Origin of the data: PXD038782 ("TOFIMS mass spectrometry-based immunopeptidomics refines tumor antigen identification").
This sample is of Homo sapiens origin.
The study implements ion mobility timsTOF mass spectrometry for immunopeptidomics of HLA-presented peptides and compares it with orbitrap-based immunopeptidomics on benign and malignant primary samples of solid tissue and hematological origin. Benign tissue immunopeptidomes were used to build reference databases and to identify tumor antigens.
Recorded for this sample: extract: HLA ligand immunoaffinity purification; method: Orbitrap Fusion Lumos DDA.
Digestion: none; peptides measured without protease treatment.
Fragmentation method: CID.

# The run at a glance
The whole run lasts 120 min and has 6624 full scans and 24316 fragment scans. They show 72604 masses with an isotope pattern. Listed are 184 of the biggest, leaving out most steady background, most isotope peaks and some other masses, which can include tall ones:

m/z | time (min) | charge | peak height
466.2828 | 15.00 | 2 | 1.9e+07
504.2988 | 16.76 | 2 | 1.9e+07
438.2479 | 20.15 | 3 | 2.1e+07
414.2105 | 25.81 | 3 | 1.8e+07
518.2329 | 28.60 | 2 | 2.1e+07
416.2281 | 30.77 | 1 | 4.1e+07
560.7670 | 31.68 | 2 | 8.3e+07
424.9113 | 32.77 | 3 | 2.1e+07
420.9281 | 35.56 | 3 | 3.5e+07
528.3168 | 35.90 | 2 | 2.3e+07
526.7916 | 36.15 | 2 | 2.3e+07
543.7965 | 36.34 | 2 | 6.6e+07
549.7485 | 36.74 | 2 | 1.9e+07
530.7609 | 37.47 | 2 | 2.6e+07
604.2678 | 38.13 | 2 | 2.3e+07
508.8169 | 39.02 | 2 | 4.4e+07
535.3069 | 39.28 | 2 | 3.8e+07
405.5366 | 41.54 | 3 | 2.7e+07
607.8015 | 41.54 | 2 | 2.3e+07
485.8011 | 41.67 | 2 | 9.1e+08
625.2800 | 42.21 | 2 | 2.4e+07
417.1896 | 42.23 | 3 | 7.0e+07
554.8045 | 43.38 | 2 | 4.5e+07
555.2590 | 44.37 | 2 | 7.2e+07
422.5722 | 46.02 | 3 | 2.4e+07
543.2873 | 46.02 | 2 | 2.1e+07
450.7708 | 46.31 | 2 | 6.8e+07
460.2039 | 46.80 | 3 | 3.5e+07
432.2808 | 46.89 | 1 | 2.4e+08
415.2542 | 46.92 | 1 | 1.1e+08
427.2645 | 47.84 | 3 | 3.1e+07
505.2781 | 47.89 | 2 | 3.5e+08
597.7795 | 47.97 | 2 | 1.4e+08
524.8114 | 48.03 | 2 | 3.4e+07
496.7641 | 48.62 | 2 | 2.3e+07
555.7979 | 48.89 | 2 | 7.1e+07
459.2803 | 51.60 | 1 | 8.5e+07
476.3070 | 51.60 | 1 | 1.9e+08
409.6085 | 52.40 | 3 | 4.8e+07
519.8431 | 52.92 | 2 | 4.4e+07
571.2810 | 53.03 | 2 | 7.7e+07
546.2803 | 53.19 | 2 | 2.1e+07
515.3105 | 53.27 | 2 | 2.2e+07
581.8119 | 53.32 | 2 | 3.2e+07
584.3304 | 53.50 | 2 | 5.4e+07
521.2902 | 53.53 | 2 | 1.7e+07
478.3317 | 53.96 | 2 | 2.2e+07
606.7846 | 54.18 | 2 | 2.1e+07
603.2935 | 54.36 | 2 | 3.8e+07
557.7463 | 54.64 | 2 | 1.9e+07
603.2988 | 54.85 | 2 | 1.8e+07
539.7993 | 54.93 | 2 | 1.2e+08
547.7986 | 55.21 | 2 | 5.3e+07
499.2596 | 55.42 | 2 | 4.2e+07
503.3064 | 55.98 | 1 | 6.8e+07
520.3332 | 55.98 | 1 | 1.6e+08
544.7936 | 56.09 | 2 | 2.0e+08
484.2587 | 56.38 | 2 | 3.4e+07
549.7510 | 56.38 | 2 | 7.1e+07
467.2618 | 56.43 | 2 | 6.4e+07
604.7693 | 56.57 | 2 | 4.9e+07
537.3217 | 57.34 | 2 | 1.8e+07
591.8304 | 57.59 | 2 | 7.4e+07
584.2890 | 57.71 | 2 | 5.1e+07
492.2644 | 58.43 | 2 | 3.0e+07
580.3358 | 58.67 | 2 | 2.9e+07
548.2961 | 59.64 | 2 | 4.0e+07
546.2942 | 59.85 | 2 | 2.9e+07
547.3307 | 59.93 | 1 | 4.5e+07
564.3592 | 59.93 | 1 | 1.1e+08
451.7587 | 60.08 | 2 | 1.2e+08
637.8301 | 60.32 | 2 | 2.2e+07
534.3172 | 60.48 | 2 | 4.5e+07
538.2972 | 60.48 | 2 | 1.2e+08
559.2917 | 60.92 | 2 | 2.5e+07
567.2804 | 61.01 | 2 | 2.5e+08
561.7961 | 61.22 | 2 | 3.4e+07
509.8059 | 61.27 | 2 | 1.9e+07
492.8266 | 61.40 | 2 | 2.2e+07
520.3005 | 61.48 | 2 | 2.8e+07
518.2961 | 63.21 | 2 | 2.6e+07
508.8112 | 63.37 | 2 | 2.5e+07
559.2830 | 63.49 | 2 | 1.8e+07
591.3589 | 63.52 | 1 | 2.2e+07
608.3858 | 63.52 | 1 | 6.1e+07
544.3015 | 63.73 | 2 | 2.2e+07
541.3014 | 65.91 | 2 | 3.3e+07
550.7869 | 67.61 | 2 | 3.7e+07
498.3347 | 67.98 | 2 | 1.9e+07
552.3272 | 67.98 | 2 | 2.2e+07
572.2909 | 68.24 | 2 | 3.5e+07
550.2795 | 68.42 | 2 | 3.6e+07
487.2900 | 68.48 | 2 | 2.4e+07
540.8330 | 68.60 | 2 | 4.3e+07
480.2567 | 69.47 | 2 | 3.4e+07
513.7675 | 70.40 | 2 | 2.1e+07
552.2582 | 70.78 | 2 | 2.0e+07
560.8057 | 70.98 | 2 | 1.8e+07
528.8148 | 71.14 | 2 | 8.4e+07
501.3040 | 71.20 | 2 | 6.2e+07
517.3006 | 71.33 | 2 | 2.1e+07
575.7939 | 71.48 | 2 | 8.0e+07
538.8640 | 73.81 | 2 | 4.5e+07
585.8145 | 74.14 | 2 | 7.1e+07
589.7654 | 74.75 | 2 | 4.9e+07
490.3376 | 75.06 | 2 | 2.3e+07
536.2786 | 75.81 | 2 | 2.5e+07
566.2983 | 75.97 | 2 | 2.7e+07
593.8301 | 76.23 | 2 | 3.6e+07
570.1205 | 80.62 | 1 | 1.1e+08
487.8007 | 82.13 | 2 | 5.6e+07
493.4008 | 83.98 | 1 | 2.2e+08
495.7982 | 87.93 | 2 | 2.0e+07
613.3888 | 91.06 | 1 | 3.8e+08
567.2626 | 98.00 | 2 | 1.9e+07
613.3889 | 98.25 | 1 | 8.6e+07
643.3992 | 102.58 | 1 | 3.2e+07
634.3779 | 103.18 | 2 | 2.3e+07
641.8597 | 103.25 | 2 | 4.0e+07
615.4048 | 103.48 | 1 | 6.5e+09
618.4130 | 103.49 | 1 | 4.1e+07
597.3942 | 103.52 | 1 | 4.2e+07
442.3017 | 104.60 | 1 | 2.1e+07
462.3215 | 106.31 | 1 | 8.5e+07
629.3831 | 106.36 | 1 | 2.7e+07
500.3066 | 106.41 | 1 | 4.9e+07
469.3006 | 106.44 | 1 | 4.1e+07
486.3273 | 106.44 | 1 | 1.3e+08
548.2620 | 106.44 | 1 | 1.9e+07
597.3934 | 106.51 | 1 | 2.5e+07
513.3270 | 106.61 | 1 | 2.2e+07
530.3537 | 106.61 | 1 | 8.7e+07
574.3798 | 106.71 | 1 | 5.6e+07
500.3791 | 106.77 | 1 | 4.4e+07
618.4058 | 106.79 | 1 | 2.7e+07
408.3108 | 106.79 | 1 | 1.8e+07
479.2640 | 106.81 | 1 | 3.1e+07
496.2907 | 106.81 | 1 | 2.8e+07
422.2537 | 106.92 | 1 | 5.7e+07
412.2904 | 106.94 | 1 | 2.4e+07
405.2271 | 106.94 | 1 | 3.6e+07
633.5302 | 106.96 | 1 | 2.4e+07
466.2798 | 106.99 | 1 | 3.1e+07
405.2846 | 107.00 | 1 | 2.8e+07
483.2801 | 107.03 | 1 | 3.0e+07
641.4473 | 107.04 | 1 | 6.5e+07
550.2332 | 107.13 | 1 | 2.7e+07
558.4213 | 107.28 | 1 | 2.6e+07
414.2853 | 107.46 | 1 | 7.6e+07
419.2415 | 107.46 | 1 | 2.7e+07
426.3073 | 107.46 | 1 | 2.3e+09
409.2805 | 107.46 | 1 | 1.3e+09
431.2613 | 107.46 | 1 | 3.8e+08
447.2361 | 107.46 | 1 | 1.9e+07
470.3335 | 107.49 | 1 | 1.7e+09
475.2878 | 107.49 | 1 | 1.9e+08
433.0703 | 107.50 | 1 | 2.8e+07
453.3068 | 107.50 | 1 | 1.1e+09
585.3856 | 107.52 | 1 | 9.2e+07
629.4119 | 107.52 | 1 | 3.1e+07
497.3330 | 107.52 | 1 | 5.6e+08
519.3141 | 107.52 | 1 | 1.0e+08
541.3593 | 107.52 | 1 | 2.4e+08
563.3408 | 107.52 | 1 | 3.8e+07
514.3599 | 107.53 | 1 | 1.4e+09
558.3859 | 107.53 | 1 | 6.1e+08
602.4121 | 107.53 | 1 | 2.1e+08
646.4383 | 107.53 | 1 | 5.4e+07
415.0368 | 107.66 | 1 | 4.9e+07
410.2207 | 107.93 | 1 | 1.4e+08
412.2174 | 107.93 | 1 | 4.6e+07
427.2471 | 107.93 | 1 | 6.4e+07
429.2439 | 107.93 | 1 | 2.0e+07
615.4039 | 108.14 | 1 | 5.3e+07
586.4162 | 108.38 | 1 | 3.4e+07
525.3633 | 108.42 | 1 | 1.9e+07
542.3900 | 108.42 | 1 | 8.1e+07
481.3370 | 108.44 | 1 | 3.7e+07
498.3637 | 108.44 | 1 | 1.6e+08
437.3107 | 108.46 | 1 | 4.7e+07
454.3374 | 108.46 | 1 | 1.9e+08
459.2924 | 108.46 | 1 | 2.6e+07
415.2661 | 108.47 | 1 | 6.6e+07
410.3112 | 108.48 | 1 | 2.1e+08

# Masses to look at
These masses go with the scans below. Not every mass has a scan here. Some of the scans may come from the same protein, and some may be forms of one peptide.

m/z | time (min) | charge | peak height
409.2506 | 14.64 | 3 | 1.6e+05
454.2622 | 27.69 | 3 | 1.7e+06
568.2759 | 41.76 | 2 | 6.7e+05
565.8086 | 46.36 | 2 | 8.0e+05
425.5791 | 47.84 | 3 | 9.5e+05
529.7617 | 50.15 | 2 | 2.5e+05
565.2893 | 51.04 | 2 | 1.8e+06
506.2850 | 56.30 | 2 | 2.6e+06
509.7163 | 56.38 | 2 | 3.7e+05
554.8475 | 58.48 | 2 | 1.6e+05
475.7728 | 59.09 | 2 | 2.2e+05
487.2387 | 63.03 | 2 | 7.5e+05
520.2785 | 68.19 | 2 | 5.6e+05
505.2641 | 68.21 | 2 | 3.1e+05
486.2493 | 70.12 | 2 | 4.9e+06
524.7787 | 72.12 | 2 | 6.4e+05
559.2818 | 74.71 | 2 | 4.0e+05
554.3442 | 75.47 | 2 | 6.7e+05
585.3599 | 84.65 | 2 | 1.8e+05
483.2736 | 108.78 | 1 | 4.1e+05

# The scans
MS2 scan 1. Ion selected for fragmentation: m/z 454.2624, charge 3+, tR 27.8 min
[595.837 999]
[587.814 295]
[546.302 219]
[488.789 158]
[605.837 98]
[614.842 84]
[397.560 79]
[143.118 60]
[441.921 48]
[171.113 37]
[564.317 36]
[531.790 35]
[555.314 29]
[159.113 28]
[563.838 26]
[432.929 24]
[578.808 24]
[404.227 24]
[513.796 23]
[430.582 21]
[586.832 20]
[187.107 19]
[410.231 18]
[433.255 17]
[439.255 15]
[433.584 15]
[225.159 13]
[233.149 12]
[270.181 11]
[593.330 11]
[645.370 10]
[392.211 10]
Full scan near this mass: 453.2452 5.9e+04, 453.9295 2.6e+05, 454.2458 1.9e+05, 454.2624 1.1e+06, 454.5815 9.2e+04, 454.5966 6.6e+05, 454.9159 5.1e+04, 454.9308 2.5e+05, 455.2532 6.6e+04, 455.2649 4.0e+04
Candidates, best first:
1) AVVDVRIGM[Oxidation]TRK	90%
From: Nucleolin (NCL, P19338)
Peak annotations: 595.837 (y10^2); 546.302 (y9^2); 488.789 (y8^2); 397.560 (y10^3); 143.118 (a2); 171.113 (b2); 563.838 (y10-64^2); 432.929 (precursor-64^3); 430.582 (y11^3); 586.832 (y10-18^2); 439.255 (y7^2); 270.181 (b3); 645.370 (y11^2)

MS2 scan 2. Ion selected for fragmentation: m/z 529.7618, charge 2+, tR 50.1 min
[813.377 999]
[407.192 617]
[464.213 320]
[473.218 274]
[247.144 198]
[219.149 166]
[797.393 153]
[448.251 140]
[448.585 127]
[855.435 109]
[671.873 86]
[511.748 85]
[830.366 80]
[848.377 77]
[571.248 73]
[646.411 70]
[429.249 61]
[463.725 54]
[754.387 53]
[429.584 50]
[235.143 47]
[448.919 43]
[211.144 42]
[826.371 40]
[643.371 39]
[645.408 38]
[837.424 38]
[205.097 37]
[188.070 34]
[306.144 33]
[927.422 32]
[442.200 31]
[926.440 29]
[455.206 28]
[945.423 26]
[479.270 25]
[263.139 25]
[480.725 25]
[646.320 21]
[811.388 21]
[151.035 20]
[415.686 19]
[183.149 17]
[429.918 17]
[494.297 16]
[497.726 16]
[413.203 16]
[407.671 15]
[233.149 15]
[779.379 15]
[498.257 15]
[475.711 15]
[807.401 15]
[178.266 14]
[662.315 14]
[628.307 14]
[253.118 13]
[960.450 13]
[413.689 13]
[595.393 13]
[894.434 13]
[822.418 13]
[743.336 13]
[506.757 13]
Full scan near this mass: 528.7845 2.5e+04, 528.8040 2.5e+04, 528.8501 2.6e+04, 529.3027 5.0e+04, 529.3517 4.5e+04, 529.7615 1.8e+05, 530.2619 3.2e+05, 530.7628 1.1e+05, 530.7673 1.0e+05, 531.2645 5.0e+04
Candidates, best first:
1) LPSDFEHTI	99%
From: Serine/threonine-protein kinase PAK 1 (PAK1, Q13153) (or a close relative)
Peak annotations: 464.213 (b8^2); 473.218 (y8^2); 830.366 (y7-18); 848.377 (y7); 211.144 (b2); 826.371 (b7); 927.422 (b8); 455.206 (b8-18^2); 945.423 (y8); 646.320 (y5); 415.686 (y7-18^2); 183.149 (a2); 413.203 (b4); 233.149 (y2); 628.307 (y5-18); 413.689 (b7^2); 743.336 (y6-18)
Likely interfering peptide: VFPDKGYSF (2+, m/z 530.26): 247.144 (b2); 253.118 (y2); 807.401 (b7); 813.377 (y7); 894.434 (b8); 960.450 (y8)

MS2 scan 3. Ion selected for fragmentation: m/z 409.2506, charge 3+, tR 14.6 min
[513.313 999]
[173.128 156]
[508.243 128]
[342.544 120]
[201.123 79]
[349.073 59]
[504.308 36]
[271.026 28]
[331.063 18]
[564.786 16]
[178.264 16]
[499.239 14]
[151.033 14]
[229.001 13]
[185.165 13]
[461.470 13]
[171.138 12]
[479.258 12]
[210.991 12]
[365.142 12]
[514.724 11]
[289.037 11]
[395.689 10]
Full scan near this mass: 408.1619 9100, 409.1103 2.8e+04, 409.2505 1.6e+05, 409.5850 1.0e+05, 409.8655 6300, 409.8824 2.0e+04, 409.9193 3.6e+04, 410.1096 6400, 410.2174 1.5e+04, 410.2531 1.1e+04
Candidates, best first: none found

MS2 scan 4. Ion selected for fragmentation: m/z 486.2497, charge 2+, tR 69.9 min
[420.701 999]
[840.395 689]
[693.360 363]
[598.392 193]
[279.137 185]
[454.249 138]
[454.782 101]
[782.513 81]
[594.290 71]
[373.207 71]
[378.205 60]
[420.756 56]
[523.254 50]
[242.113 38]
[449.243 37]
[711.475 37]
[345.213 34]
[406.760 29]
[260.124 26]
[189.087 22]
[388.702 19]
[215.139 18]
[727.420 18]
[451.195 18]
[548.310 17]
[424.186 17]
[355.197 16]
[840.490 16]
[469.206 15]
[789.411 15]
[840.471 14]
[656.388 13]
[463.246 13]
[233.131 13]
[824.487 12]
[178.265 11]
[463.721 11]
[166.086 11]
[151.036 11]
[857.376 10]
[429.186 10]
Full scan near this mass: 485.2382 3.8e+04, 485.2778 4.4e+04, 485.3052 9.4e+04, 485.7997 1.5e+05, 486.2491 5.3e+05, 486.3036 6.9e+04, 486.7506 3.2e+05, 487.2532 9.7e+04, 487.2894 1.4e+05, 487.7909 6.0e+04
Candidates, best first:
1) YPYVAVM[Oxidation]L	99%
From: COMM domain-containing protein 6 (COMMD6, Q7Z4G1)
Peak annotations: 840.395 (b7); 693.360 (b6); 279.137 (y2); 454.249 (precursor-64^2); 594.290 (b5); 378.205 (y3); 523.254 (b4); 449.243 (y4); 215.139 (y2-64); 548.310 (y5); 424.186 (b3); 233.131 (a2)

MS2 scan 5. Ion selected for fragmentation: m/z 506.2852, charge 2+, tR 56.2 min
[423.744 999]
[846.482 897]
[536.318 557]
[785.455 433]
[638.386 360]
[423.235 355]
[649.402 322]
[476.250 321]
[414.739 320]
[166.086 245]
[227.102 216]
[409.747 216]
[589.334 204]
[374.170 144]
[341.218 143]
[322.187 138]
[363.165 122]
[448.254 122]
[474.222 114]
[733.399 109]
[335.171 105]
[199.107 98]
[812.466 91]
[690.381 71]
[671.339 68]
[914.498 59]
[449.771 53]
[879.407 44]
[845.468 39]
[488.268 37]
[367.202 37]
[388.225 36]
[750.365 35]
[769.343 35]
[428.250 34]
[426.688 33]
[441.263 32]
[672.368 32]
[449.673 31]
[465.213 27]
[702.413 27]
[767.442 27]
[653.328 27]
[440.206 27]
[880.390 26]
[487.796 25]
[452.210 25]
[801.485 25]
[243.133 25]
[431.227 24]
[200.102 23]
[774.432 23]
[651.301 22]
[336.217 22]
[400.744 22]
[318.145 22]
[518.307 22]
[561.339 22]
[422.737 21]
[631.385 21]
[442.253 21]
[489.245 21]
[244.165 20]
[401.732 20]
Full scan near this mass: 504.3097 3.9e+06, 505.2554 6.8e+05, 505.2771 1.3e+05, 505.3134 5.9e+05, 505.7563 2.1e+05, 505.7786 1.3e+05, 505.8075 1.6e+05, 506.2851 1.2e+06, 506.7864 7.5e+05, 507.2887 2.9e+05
Candidates, best first:
1) AGAYILTRF	99%
From: Protein NDRG1 (NDRG1, Q92597)
Peak annotations: 423.744 (b8^2); 846.482 (b8); 536.318 (y4); 423.235 (y3); 649.402 (y5); 476.250 (b5); 414.739 (b8-18^2); 166.086 (y1); 589.334 (b6); 322.187 (y2); 363.165 (b4); 448.254 (a5); 335.171 (a4); 812.466 (y6); 690.381 (b7); 672.368 (b7-18); 200.102 (b3); 518.307 (y4-18); 561.339 (a6); 442.253 (y7^2)

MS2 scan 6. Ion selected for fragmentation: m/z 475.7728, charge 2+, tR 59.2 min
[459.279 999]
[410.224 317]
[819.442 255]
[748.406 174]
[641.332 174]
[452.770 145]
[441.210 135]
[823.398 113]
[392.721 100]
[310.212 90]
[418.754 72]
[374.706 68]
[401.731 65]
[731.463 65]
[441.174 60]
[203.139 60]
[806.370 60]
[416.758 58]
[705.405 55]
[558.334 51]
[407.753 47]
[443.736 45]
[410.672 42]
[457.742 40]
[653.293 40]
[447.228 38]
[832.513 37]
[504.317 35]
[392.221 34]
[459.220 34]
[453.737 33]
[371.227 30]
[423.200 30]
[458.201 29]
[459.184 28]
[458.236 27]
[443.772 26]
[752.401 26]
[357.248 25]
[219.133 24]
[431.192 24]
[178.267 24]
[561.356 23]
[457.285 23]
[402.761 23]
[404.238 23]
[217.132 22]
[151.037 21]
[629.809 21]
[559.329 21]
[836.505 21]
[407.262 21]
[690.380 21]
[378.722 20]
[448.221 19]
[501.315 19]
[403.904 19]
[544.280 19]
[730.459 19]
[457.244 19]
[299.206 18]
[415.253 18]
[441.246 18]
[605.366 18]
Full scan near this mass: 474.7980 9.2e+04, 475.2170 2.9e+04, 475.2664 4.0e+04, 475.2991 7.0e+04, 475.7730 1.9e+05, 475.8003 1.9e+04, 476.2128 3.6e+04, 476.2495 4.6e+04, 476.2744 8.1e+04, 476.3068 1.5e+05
Candidates, best first:
1) VPLPPPM[Oxidation]AI	99%
From: Triple functional domain protein (TRIO, O75962)
Peak annotations: 819.442 (b8); 748.406 (b7); 641.332 (y6); 310.212 (b3); 203.139 (y2); 447.228 (y4); 504.317 (b5); 443.772 (precursor-64^2); 407.262 (b4); 544.280 (y5)

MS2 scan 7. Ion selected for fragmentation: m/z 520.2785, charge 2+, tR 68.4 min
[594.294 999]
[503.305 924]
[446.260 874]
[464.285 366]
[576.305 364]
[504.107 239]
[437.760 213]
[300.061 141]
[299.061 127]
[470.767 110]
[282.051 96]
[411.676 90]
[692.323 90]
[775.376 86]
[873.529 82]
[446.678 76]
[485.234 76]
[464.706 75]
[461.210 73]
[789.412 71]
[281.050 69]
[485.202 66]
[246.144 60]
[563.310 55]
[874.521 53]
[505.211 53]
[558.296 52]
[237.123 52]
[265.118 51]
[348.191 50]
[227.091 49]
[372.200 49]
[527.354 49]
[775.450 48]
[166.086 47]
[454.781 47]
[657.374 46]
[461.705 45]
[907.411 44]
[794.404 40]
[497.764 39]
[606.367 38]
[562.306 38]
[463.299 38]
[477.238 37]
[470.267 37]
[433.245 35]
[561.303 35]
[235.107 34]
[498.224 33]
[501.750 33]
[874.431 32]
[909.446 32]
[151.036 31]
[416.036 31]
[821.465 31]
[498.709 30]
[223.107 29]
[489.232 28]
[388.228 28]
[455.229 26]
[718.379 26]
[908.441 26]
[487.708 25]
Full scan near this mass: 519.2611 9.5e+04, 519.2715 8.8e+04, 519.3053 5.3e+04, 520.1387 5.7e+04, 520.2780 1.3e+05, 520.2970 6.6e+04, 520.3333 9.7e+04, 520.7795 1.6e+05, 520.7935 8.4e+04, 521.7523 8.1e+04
Candidates, best first:
1) IYM[Oxidation]GITVNL	30%
From: WASH complex subunit 5 (WASHC5, Q12768), if the peptide is right
Peak annotations: 594.294 (b5); 446.260 (y4); 246.144 (y2); 794.404 (b7)

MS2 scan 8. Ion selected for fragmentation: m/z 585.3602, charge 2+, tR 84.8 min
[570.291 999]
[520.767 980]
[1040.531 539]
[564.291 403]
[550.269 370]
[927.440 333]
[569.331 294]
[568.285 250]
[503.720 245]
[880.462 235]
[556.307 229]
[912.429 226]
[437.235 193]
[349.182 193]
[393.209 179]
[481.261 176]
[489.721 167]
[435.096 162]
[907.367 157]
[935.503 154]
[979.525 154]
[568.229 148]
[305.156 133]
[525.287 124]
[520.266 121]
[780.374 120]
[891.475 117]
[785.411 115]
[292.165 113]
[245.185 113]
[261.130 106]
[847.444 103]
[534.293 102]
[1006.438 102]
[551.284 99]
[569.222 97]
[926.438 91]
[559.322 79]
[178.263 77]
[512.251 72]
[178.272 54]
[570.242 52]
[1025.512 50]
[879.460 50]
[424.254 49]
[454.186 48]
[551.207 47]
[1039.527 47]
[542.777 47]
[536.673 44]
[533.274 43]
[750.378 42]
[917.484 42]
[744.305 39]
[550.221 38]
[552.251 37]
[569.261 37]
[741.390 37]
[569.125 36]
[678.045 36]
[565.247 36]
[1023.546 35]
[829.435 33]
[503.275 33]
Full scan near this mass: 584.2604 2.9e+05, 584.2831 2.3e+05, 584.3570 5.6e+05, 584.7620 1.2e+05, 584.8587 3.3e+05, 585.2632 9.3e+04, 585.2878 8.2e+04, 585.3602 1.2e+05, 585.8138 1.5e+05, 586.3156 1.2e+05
Candidates, best first: unassigned

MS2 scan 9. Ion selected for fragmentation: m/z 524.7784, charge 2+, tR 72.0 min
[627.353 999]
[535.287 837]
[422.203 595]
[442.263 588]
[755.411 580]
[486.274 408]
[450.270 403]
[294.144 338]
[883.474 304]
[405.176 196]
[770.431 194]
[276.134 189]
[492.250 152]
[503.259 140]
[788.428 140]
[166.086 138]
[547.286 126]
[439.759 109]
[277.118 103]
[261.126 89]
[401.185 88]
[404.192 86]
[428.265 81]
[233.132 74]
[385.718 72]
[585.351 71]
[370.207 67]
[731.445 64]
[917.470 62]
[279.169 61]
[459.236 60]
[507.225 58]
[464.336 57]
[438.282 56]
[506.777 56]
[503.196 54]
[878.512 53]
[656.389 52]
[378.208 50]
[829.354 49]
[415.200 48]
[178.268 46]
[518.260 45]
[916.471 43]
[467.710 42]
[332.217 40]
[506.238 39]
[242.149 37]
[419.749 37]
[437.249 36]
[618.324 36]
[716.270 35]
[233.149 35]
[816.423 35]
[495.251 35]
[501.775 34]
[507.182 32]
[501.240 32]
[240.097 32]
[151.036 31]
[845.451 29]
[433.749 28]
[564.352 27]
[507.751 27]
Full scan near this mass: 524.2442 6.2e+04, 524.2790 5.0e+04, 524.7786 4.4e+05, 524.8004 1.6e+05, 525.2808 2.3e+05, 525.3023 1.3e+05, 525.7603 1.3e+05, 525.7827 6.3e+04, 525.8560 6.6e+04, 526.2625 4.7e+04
Candidates, best first:
1) M[Oxidation]LPGVLQQF	99%
From: Protein NDRG1 (NDRG1, Q92597)
Peak annotations: 627.353 (b6); 535.287 (y4); 422.203 (y3); 755.411 (b7); 450.270 (b5-64); 294.144 (y2); 883.474 (b8); 405.176 (y3-17); 276.134 (y2-18); 788.428 (y7); 166.086 (y1); 277.118 (y2-17); 261.126 (b2); 404.192 (y3-18); 233.132 (a2); 370.207 (LQQ internal); 415.200 (b4); 518.260 (y4-17); 242.149 (LQ internal)
Likely interfering peptide: RPALFANLF (2+, m/z 524.80): 279.169 (y2); 438.282 (b4); 585.351 (b5); 656.389 (b6); 770.431 (b7)

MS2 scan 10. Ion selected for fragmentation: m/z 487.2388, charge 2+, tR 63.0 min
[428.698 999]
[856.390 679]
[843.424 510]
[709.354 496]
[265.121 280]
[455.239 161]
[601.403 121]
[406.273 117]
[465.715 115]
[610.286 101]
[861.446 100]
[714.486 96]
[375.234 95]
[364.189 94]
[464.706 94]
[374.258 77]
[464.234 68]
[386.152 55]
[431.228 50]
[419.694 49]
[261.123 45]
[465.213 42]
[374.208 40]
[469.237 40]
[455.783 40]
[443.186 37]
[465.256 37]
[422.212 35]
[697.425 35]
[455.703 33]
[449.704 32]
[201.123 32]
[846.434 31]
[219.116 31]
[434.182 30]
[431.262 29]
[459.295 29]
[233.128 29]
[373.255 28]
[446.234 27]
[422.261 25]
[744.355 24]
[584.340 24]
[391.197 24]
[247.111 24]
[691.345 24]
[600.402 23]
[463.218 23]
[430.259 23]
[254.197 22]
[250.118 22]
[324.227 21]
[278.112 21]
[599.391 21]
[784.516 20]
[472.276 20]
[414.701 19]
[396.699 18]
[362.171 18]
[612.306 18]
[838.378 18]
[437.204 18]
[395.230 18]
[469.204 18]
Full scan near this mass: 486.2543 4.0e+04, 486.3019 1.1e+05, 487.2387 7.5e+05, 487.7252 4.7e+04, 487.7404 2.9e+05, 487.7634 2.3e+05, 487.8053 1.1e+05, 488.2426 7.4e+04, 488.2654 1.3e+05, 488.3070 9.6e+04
Candidates, best first:
1) YPTTFVM[Oxidation]V	99%
From: PRA1 family protein 3 (ARL6IP5, O75915)
Peak annotations: 856.390 (b7); 709.354 (b6); 265.121 (y2); 455.239 (precursor-64^2); 610.286 (b5); 364.189 (y3); 261.123 (b2); 201.123 (y2-64); 233.128 (a2); 247.111 (y2-18); 691.345 (b6-18); 463.218 (b4); 362.171 (b3); 612.306 (y5); 838.378 (b7-18)

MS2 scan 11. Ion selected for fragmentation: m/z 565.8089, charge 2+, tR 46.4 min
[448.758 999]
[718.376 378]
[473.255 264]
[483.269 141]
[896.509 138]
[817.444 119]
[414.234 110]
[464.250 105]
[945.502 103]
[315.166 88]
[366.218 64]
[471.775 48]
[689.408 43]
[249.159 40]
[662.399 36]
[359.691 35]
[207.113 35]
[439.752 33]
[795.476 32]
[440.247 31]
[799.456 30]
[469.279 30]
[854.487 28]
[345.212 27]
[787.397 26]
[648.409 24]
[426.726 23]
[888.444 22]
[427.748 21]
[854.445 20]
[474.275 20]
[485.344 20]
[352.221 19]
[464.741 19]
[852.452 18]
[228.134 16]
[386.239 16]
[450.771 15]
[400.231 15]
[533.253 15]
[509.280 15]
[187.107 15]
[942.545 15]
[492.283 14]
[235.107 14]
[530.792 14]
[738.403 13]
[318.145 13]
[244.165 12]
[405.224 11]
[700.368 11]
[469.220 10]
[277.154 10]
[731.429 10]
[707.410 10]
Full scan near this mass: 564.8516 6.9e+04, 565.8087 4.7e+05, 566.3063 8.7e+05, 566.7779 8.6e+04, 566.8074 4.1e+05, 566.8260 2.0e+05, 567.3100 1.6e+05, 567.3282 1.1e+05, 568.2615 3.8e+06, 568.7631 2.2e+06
Candidates, best first:
1) AYPHRLNLF	99%
From: Regulation of nuclear pre-mRNA domain-containing protein 2 (RPRD2, Q5VT52)
Peak annotations: 448.758 (y7^2); 483.269 (b8^2); 896.509 (y7); 662.399 (y5); 207.113 (a2); 440.247 (y7-17^2); 799.456 (y6); 426.726 (b7^2); 852.452 (b7); 228.134 (LN internal); 400.231 (y6^2); 235.107 (b2); 738.403 (b6); 469.220 (b4); 731.429 (PHRLNL internal)
Likely interfering peptide: STFFYPKLK (2+, m/z 565.82): 485.344 (y4); 648.409 (y5); 795.476 (y6); 942.545 (y7)

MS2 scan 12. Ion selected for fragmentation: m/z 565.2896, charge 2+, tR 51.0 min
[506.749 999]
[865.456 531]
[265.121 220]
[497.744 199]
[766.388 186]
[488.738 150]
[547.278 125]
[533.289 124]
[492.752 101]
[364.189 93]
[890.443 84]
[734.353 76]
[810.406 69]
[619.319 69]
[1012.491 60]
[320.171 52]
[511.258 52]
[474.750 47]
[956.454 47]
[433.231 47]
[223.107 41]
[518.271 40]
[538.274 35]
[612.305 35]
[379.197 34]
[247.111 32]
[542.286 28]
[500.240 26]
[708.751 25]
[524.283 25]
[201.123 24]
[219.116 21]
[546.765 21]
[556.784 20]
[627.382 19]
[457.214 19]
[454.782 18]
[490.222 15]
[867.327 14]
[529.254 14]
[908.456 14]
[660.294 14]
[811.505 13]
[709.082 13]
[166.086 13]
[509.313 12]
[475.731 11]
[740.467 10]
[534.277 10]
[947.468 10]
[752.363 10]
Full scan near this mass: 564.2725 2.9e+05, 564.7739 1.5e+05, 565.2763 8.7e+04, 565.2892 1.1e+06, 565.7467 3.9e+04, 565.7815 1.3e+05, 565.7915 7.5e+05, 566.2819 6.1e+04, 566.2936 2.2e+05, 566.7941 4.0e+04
Relative to scan 10, this peptide measures about 156.10 Da heavier. Recurring here: scan 10's y2, y3 and y5. Shifted by that mass: scan 10's b3 to 518.271 (b4 here), b4 to 619.319 (b5 here), b5 to 766.388 (b6 here), b6 to 865.456 (b7 here), b7 to 1012.491 (b8 here).
Candidates, best first:
1) RYPTTFVM[Oxidation]V	99%
From: PRA1 family protein 3 (ARL6IP5, O75915)
Peak annotations: 506.749 (b8^2); 865.456 (b7); 265.121 (y2); 497.744 (b8-18^2); 766.388 (b6); 533.289 (precursor-64^2); 364.189 (y3); 810.406 (y7); 619.319 (b5); 1012.491 (b8); 320.171 (b2); 511.258 (y4); 433.231 (b7^2); 518.271 (b4); 612.305 (y5); 247.111 (y2-18); 201.123 (y2-64)

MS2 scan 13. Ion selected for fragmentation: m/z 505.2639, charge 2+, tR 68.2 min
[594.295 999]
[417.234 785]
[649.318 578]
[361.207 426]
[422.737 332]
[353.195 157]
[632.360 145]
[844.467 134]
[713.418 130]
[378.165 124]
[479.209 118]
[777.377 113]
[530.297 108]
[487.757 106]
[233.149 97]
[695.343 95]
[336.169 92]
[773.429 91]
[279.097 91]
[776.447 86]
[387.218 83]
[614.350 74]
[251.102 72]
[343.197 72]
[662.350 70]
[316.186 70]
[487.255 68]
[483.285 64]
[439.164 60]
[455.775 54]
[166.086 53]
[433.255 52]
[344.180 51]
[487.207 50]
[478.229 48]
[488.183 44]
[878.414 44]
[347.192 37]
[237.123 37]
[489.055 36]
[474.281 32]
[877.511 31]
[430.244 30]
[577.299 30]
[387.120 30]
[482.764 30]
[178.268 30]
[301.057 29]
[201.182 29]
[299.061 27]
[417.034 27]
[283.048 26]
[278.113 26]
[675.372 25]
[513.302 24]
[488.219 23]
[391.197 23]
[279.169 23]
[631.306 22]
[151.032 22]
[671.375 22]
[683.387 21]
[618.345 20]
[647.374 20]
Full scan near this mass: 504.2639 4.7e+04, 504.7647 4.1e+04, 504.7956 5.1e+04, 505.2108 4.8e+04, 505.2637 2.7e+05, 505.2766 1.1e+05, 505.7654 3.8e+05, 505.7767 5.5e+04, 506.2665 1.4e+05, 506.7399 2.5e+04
Candidates, best first:
1) DYVTGLQTL	99%
From: N-alpha-acetyltransferase 25, NatB auxiliary subunit (NAA25, Q14CX7)
Peak annotations: 649.318 (b6); 361.207 (y3); 632.360 (y6); 713.418 (y7-18); 378.165 (b3); 479.209 (b4); 777.377 (b7); 233.149 (y2); 279.097 (b2); 614.350 (y6-18); 251.102 (a2); 343.197 (y3-18); 344.180 (y3-17); 513.302 (y5-18); 631.306 (b6-18)

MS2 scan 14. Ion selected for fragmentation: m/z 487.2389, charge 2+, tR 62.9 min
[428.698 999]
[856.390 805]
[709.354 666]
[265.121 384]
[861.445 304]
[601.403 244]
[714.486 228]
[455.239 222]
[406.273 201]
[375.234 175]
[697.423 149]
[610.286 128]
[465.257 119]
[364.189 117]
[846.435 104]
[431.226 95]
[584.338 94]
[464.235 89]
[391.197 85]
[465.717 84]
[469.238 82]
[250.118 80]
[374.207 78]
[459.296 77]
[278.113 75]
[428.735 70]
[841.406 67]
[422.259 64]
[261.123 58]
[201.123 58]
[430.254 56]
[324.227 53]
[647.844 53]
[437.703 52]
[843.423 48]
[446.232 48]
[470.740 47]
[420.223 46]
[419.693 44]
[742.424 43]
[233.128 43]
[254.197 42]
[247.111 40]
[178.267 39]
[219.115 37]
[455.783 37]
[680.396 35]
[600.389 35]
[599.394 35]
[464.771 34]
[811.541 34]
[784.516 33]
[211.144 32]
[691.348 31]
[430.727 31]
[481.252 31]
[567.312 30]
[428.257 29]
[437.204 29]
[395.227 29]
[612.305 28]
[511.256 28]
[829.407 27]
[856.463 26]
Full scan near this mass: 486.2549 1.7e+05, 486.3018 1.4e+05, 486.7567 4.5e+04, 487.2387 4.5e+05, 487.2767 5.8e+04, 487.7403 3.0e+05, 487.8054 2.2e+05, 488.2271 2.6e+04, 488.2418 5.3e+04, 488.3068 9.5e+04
The same precursor as scan 10 and at about the same time. Recurring here: that scan's b2, b5, b6, b7, y2, y3 and y5.
Candidates, best first:
1) YPTTFVM[Oxidation]V	99%
From: PRA1 family protein 3 (ARL6IP5, O75915)
Peak annotations: 856.390 (b7); 709.354 (b6); 265.121 (y2); 455.239 (precursor-64^2); 610.286 (b5); 364.189 (y3); 261.123 (b2); 201.123 (y2-64); 233.128 (a2); 247.111 (y2-18); 691.348 (b6-18); 612.305 (y5); 511.256 (y4)

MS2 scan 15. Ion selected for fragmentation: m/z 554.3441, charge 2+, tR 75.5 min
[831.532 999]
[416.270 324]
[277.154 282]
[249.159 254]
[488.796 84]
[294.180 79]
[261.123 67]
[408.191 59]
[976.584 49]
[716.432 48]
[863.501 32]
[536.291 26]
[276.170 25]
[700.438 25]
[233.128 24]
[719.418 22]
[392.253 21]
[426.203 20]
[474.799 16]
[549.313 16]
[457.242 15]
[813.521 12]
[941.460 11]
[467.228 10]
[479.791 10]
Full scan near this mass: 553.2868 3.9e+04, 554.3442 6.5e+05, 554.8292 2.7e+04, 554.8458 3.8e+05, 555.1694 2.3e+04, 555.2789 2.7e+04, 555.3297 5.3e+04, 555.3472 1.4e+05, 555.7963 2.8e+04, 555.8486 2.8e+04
Candidates, best first:
1) LYPKTLFLL	99%
From: Protein phosphatase 3 catalytic subunit alpha (PPP3CA, Q08209)
Peak annotations: 831.532 (y7); 416.270 (y7^2); 277.154 (b2); 249.159 (a2); 488.796 (b8^2); 261.123 (YP internal); 976.584 (b8); 716.432 (b6); 863.501 (b7); 700.438 (PKTLFL internal); 233.128 (YP-28 internal); 392.253 (y3); 813.521 (y7-18); 479.791 (b8-18^2)

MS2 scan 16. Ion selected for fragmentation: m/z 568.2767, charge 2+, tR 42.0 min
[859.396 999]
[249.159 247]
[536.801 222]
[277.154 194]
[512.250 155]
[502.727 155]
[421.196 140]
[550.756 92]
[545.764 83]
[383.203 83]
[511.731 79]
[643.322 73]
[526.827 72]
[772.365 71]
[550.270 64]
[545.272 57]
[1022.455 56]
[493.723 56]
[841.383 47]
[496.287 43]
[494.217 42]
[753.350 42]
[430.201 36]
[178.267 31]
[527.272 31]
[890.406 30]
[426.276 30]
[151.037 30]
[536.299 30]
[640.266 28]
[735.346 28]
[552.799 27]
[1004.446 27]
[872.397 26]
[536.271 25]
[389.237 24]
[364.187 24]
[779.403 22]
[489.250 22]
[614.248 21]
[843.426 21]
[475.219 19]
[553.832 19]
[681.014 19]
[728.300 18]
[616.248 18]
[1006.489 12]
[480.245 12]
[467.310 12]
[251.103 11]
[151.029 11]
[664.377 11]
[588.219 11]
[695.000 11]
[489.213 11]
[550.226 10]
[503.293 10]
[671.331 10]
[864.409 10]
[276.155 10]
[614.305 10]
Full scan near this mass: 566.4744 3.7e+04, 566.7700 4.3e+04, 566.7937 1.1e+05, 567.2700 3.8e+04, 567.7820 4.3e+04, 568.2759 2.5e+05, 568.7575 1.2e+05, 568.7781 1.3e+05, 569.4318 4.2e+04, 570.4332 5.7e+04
Candidates, best first:
1) IYSEM[Oxidation]IHNL	99%
From: Protein FAM135A (FAM135A, Q9P2D6)
Peak annotations: 859.396 (y7); 249.159 (a2); 277.154 (b2); 502.727 (b8^2); 421.196 (y7-18^2); 383.203 (y3); 511.731 (y8^2); 643.322 (y5); 772.365 (y6); 1022.455 (y8); 493.723 (b8-18^2); 841.383 (y7-18); 496.287 (y4); 494.217 (b8-17^2); 753.350 (b6); 430.201 (y7^2); 890.406 (b7); 640.266 (b5); 1004.446 (b8); 872.397 (b7-18); 364.187 (b3); 475.219 (b4-18); 251.103 (YS internal)

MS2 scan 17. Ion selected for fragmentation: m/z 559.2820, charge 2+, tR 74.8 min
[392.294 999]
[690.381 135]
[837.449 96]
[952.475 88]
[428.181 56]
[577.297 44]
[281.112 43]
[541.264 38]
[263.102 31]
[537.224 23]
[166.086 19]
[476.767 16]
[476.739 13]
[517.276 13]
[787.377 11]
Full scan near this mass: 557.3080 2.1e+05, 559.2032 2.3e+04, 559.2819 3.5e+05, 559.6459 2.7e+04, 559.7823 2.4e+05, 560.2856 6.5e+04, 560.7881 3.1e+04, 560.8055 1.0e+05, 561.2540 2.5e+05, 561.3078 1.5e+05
Candidates, best first:
1) KYGDIIFDF	99%
From: WASH complex subunit 5 (WASHC5, Q12768)
Peak annotations: 690.381 (b6); 837.449 (b7); 952.475 (b8); 428.181 (y3); 577.297 (b5); 281.112 (y2); 541.264 (y4); 263.102 (y2-18); 166.086 (y1); 476.739 (b8^2)

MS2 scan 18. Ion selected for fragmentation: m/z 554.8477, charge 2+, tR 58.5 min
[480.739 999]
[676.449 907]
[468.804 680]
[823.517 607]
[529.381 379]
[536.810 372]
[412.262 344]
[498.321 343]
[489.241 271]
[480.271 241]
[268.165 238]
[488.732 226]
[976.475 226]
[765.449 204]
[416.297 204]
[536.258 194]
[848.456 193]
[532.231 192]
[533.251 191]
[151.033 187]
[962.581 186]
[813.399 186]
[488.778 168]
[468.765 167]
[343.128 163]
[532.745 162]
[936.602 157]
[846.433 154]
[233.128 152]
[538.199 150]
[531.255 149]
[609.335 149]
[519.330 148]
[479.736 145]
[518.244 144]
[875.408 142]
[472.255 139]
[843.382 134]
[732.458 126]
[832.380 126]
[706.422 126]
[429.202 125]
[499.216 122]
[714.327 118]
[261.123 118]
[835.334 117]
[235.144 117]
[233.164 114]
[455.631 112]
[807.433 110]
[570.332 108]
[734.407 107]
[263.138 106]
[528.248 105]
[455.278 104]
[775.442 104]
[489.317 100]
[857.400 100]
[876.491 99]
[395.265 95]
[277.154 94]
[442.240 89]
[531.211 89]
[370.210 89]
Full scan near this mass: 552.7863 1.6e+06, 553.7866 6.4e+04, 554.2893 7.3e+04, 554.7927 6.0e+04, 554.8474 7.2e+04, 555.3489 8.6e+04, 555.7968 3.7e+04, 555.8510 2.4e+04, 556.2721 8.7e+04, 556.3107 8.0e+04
Candidates, best first:
1) ATLFFILRK	99%
From: Mitochondrial ubiquitin ligase activator of NFKB 1 (MUL1, Q969V5)
Peak annotations: 676.449 (y5); 468.804 (y7^2); 823.517 (y6); 529.381 (y4); 412.262 (y6^2); 268.165 (b3-18); 416.297 (y3); 962.581 (b8); 936.602 (y7); 519.330 (y8^2)

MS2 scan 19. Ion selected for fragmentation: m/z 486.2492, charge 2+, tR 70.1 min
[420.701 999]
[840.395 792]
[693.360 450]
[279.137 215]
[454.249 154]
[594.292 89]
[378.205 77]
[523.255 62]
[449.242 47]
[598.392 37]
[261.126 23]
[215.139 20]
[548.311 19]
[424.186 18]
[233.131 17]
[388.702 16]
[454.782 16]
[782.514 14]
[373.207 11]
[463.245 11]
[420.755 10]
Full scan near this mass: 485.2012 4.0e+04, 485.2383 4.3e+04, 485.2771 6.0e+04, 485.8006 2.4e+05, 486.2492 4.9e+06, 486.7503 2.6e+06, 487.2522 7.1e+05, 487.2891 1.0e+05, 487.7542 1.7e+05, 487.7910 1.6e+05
Same precursor as scan 4 and at about the same time. Shared peaks include that scan's b4, b5, b6, b7, y2, y3, y4 and y5.
Candidates, best first:
1) YPYVAVM[Oxidation]L	99%
From: COMM domain-containing protein 6 (COMMD6, Q7Z4G1)
Peak annotations: 840.395 (b7); 693.360 (b6); 279.137 (y2); 454.249 (precursor-64^2); 594.292 (b5); 378.205 (y3); 523.255 (b4); 449.242 (y4); 261.126 (b2); 215.139 (y2-64); 548.311 (y5); 424.186 (b3); 233.131 (a2)

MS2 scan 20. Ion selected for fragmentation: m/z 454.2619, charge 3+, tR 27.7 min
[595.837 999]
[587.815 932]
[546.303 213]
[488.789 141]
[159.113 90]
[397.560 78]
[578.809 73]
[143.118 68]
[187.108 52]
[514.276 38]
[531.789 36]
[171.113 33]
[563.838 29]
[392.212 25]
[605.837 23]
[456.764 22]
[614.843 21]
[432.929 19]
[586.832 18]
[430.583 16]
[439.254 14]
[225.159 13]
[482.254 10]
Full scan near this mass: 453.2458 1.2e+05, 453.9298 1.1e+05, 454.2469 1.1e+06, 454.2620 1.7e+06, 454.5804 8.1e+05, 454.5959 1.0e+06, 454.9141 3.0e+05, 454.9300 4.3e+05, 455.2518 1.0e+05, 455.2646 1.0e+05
The same precursor as scan 1 and at about the same time. Shared peaks include scan 1's b2, y7^2, y8^2, y9^2, y10^2, y10^3 and y11^3.
Candidates, best first:
1) AVVDVRIGM[Oxidation]TRK	90%
From: Nucleolin (NCL, P19338)
Peak annotations: 595.837 (y10^2); 546.303 (y9^2); 488.789 (y8^2); 397.560 (y10^3); 143.118 (a2); 171.113 (b2); 563.838 (y10-64^2); 432.929 (precursor-64^3); 586.832 (y10-18^2); 430.583 (y11^3); 439.254 (y7^2)

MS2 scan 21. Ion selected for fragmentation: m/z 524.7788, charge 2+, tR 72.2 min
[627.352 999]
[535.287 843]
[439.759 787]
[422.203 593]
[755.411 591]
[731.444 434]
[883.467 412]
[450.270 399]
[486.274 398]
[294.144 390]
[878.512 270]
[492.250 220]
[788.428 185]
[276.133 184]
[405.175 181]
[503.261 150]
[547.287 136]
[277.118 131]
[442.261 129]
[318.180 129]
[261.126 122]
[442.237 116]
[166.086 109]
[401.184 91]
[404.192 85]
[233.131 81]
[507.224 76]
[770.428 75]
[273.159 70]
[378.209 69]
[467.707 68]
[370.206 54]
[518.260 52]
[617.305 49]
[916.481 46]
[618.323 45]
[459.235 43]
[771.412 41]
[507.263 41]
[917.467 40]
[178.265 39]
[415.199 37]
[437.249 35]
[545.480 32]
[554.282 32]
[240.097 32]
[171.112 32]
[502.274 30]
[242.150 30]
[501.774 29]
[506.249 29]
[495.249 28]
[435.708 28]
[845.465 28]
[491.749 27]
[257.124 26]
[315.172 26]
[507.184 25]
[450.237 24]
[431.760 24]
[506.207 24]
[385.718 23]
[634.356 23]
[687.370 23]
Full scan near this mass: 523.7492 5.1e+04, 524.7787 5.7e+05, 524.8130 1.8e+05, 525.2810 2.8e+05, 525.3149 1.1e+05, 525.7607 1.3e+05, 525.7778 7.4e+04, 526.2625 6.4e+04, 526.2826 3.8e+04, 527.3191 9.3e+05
Same precursor as scan 9 and at about the same time. Shared peaks include scan 9's b6, b7, b8, y1, y2, y3, y4 and y7.
Candidates, best first:
1) M[Oxidation]LPGVLQQF	99%
From: Protein NDRG1 (NDRG1, Q92597)
Peak annotations: 627.352 (b6); 535.287 (y4); 422.203 (y3); 755.411 (b7); 883.467 (b8); 450.270 (b5-64); 294.144 (y2); 788.428 (y7); 276.133 (y2-18); 405.175 (y3-17); 277.118 (y2-17); 261.126 (b2); 166.086 (y1); 404.192 (y3-18); 233.131 (a2); 370.206 (LQQ internal); 518.260 (y4-17); 415.199 (b4); 242.150 (LQ internal); 257.124 (QQ internal); 634.356 (y5)

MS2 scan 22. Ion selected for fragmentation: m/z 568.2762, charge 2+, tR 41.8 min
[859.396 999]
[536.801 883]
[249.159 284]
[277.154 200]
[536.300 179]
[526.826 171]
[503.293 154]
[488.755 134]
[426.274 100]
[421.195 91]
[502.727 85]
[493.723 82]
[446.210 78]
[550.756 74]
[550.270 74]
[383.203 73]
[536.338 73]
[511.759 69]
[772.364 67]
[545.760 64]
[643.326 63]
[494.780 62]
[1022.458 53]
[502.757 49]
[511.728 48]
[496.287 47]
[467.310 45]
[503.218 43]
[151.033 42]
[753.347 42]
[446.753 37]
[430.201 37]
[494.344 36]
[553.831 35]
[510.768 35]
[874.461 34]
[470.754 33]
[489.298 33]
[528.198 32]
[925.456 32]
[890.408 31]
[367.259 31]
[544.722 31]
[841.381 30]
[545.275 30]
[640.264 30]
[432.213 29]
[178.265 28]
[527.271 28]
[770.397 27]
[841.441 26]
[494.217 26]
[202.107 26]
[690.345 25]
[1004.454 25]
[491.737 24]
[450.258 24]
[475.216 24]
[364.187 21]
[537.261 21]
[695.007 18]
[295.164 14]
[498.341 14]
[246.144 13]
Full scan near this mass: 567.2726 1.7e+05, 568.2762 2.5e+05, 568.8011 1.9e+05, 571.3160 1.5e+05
Same precursor as scan 16 and at about the same time. Shared peaks include scan 16's y3, y4, y5, y6, y7, y7^2, y8 and y8^2.
Candidates, best first:
1) IYSEM[Oxidation]IHNL	99%
From: Protein FAM135A (FAM135A, Q9P2D6)
Peak annotations: 859.396 (y7); 249.159 (a2); 277.154 (b2); 421.195 (y7-18^2); 502.727 (b8^2); 493.723 (b8-18^2); 383.203 (y3); 772.364 (y6); 643.326 (y5); 1022.458 (y8); 511.728 (y8^2); 496.287 (y4); 503.218 (y8-17^2); 753.347 (b6); 430.201 (y7^2); 890.408 (b7); 841.381 (y7-18); 640.264 (b5); 494.217 (b8-17^2); 1004.454 (b8); 475.216 (b4-18); 364.187 (b3); 246.144 (y2)

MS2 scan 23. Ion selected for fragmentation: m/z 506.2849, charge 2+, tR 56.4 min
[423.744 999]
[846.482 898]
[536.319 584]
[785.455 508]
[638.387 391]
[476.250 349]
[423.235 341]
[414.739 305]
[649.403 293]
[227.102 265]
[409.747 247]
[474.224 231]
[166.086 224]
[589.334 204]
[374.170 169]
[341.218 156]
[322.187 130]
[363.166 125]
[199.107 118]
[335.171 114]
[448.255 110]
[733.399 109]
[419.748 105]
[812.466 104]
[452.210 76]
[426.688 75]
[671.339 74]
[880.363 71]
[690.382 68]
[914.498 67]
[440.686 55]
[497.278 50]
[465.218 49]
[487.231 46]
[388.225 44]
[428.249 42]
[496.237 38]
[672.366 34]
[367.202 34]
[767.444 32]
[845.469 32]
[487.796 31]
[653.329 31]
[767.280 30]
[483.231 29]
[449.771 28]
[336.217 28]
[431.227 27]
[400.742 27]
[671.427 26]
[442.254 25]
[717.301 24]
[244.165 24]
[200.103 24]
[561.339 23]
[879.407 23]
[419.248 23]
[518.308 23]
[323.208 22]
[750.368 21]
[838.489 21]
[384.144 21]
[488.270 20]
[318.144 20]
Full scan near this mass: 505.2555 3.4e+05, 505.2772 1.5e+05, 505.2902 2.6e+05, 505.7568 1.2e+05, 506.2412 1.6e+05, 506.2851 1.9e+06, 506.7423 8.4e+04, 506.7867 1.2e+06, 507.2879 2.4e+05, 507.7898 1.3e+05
The same precursor as scan 5 and at about the same time. Recurring here: that scan's b8^2, y1, y2, y3, y4, y5, y6 and y7^2.
Candidates, best first:
1) AGAYILTRF	99%
From: Protein NDRG1 (NDRG1, Q92597)
Peak annotations: 423.744 (b8^2); 846.482 (b8); 536.319 (y4); 476.250 (b5); 423.235 (y3); 414.739 (b8-18^2); 649.403 (y5); 166.086 (y1); 589.334 (b6); 322.187 (y2); 363.166 (b4); 335.171 (a4); 448.255 (a5); 812.466 (y6); 690.382 (b7); 497.278 (precursor-18^2); 672.366 (b7-18); 442.254 (y7^2); 200.103 (b3); 561.339 (a6); 518.308 (y4-18)

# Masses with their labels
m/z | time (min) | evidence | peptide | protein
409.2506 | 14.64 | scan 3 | not assigned | -
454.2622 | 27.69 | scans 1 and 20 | AVVDVRIGM[Oxidation]TRK | NCL
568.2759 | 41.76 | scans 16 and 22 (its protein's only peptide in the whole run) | IYSEM[Oxidation]IHNL | FAM135A (rests on one peptide)
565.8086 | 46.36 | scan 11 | AYPHRLNLF | RPRD2
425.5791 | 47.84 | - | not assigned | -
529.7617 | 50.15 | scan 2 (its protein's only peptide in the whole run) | LPSDFEHTI | PAK1 (or a close relative) (rests on one peptide)
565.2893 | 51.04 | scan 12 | RYPTTFVM[Oxidation]V | ARL6IP5
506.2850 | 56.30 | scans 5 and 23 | AGAYILTRF | NDRG1
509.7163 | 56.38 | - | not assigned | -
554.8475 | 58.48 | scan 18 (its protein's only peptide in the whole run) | ATLFFILRK | MUL1 (rests on one peptide)
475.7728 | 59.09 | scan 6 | VPLPPPM[Oxidation]AI | TRIO
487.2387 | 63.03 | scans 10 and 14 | YPTTFVM[Oxidation]V | ARL6IP5
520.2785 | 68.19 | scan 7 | IYM[Oxidation]GITVNL (only a guess) | WASHC5, if the peptide is right
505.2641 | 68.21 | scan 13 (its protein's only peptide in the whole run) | DYVTGLQTL | NAA25 (rests on one peptide)
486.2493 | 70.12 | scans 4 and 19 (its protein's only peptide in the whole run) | YPYVAVM[Oxidation]L | COMMD6 (rests on one peptide)
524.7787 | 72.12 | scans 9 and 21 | M[Oxidation]LPGVLQQF | NDRG1
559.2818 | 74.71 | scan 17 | KYGDIIFDF | WASHC5
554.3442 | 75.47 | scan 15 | LYPKTLFLL | PPP3CA
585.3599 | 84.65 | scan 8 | not assigned | -
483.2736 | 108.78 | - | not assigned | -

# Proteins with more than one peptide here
- Scans 5, 9, 21 and 23: 2 peptides of Protein NDRG1 (NDRG1, Q92597). These scans cover residues 121-129 and 141-149 of its 394 residues.
- Scans 10, 12 and 14: 2 peptides of PRA1 family protein 3 (ARL6IP5, O75915). These scans cover residues 96-104 of its 188 residues.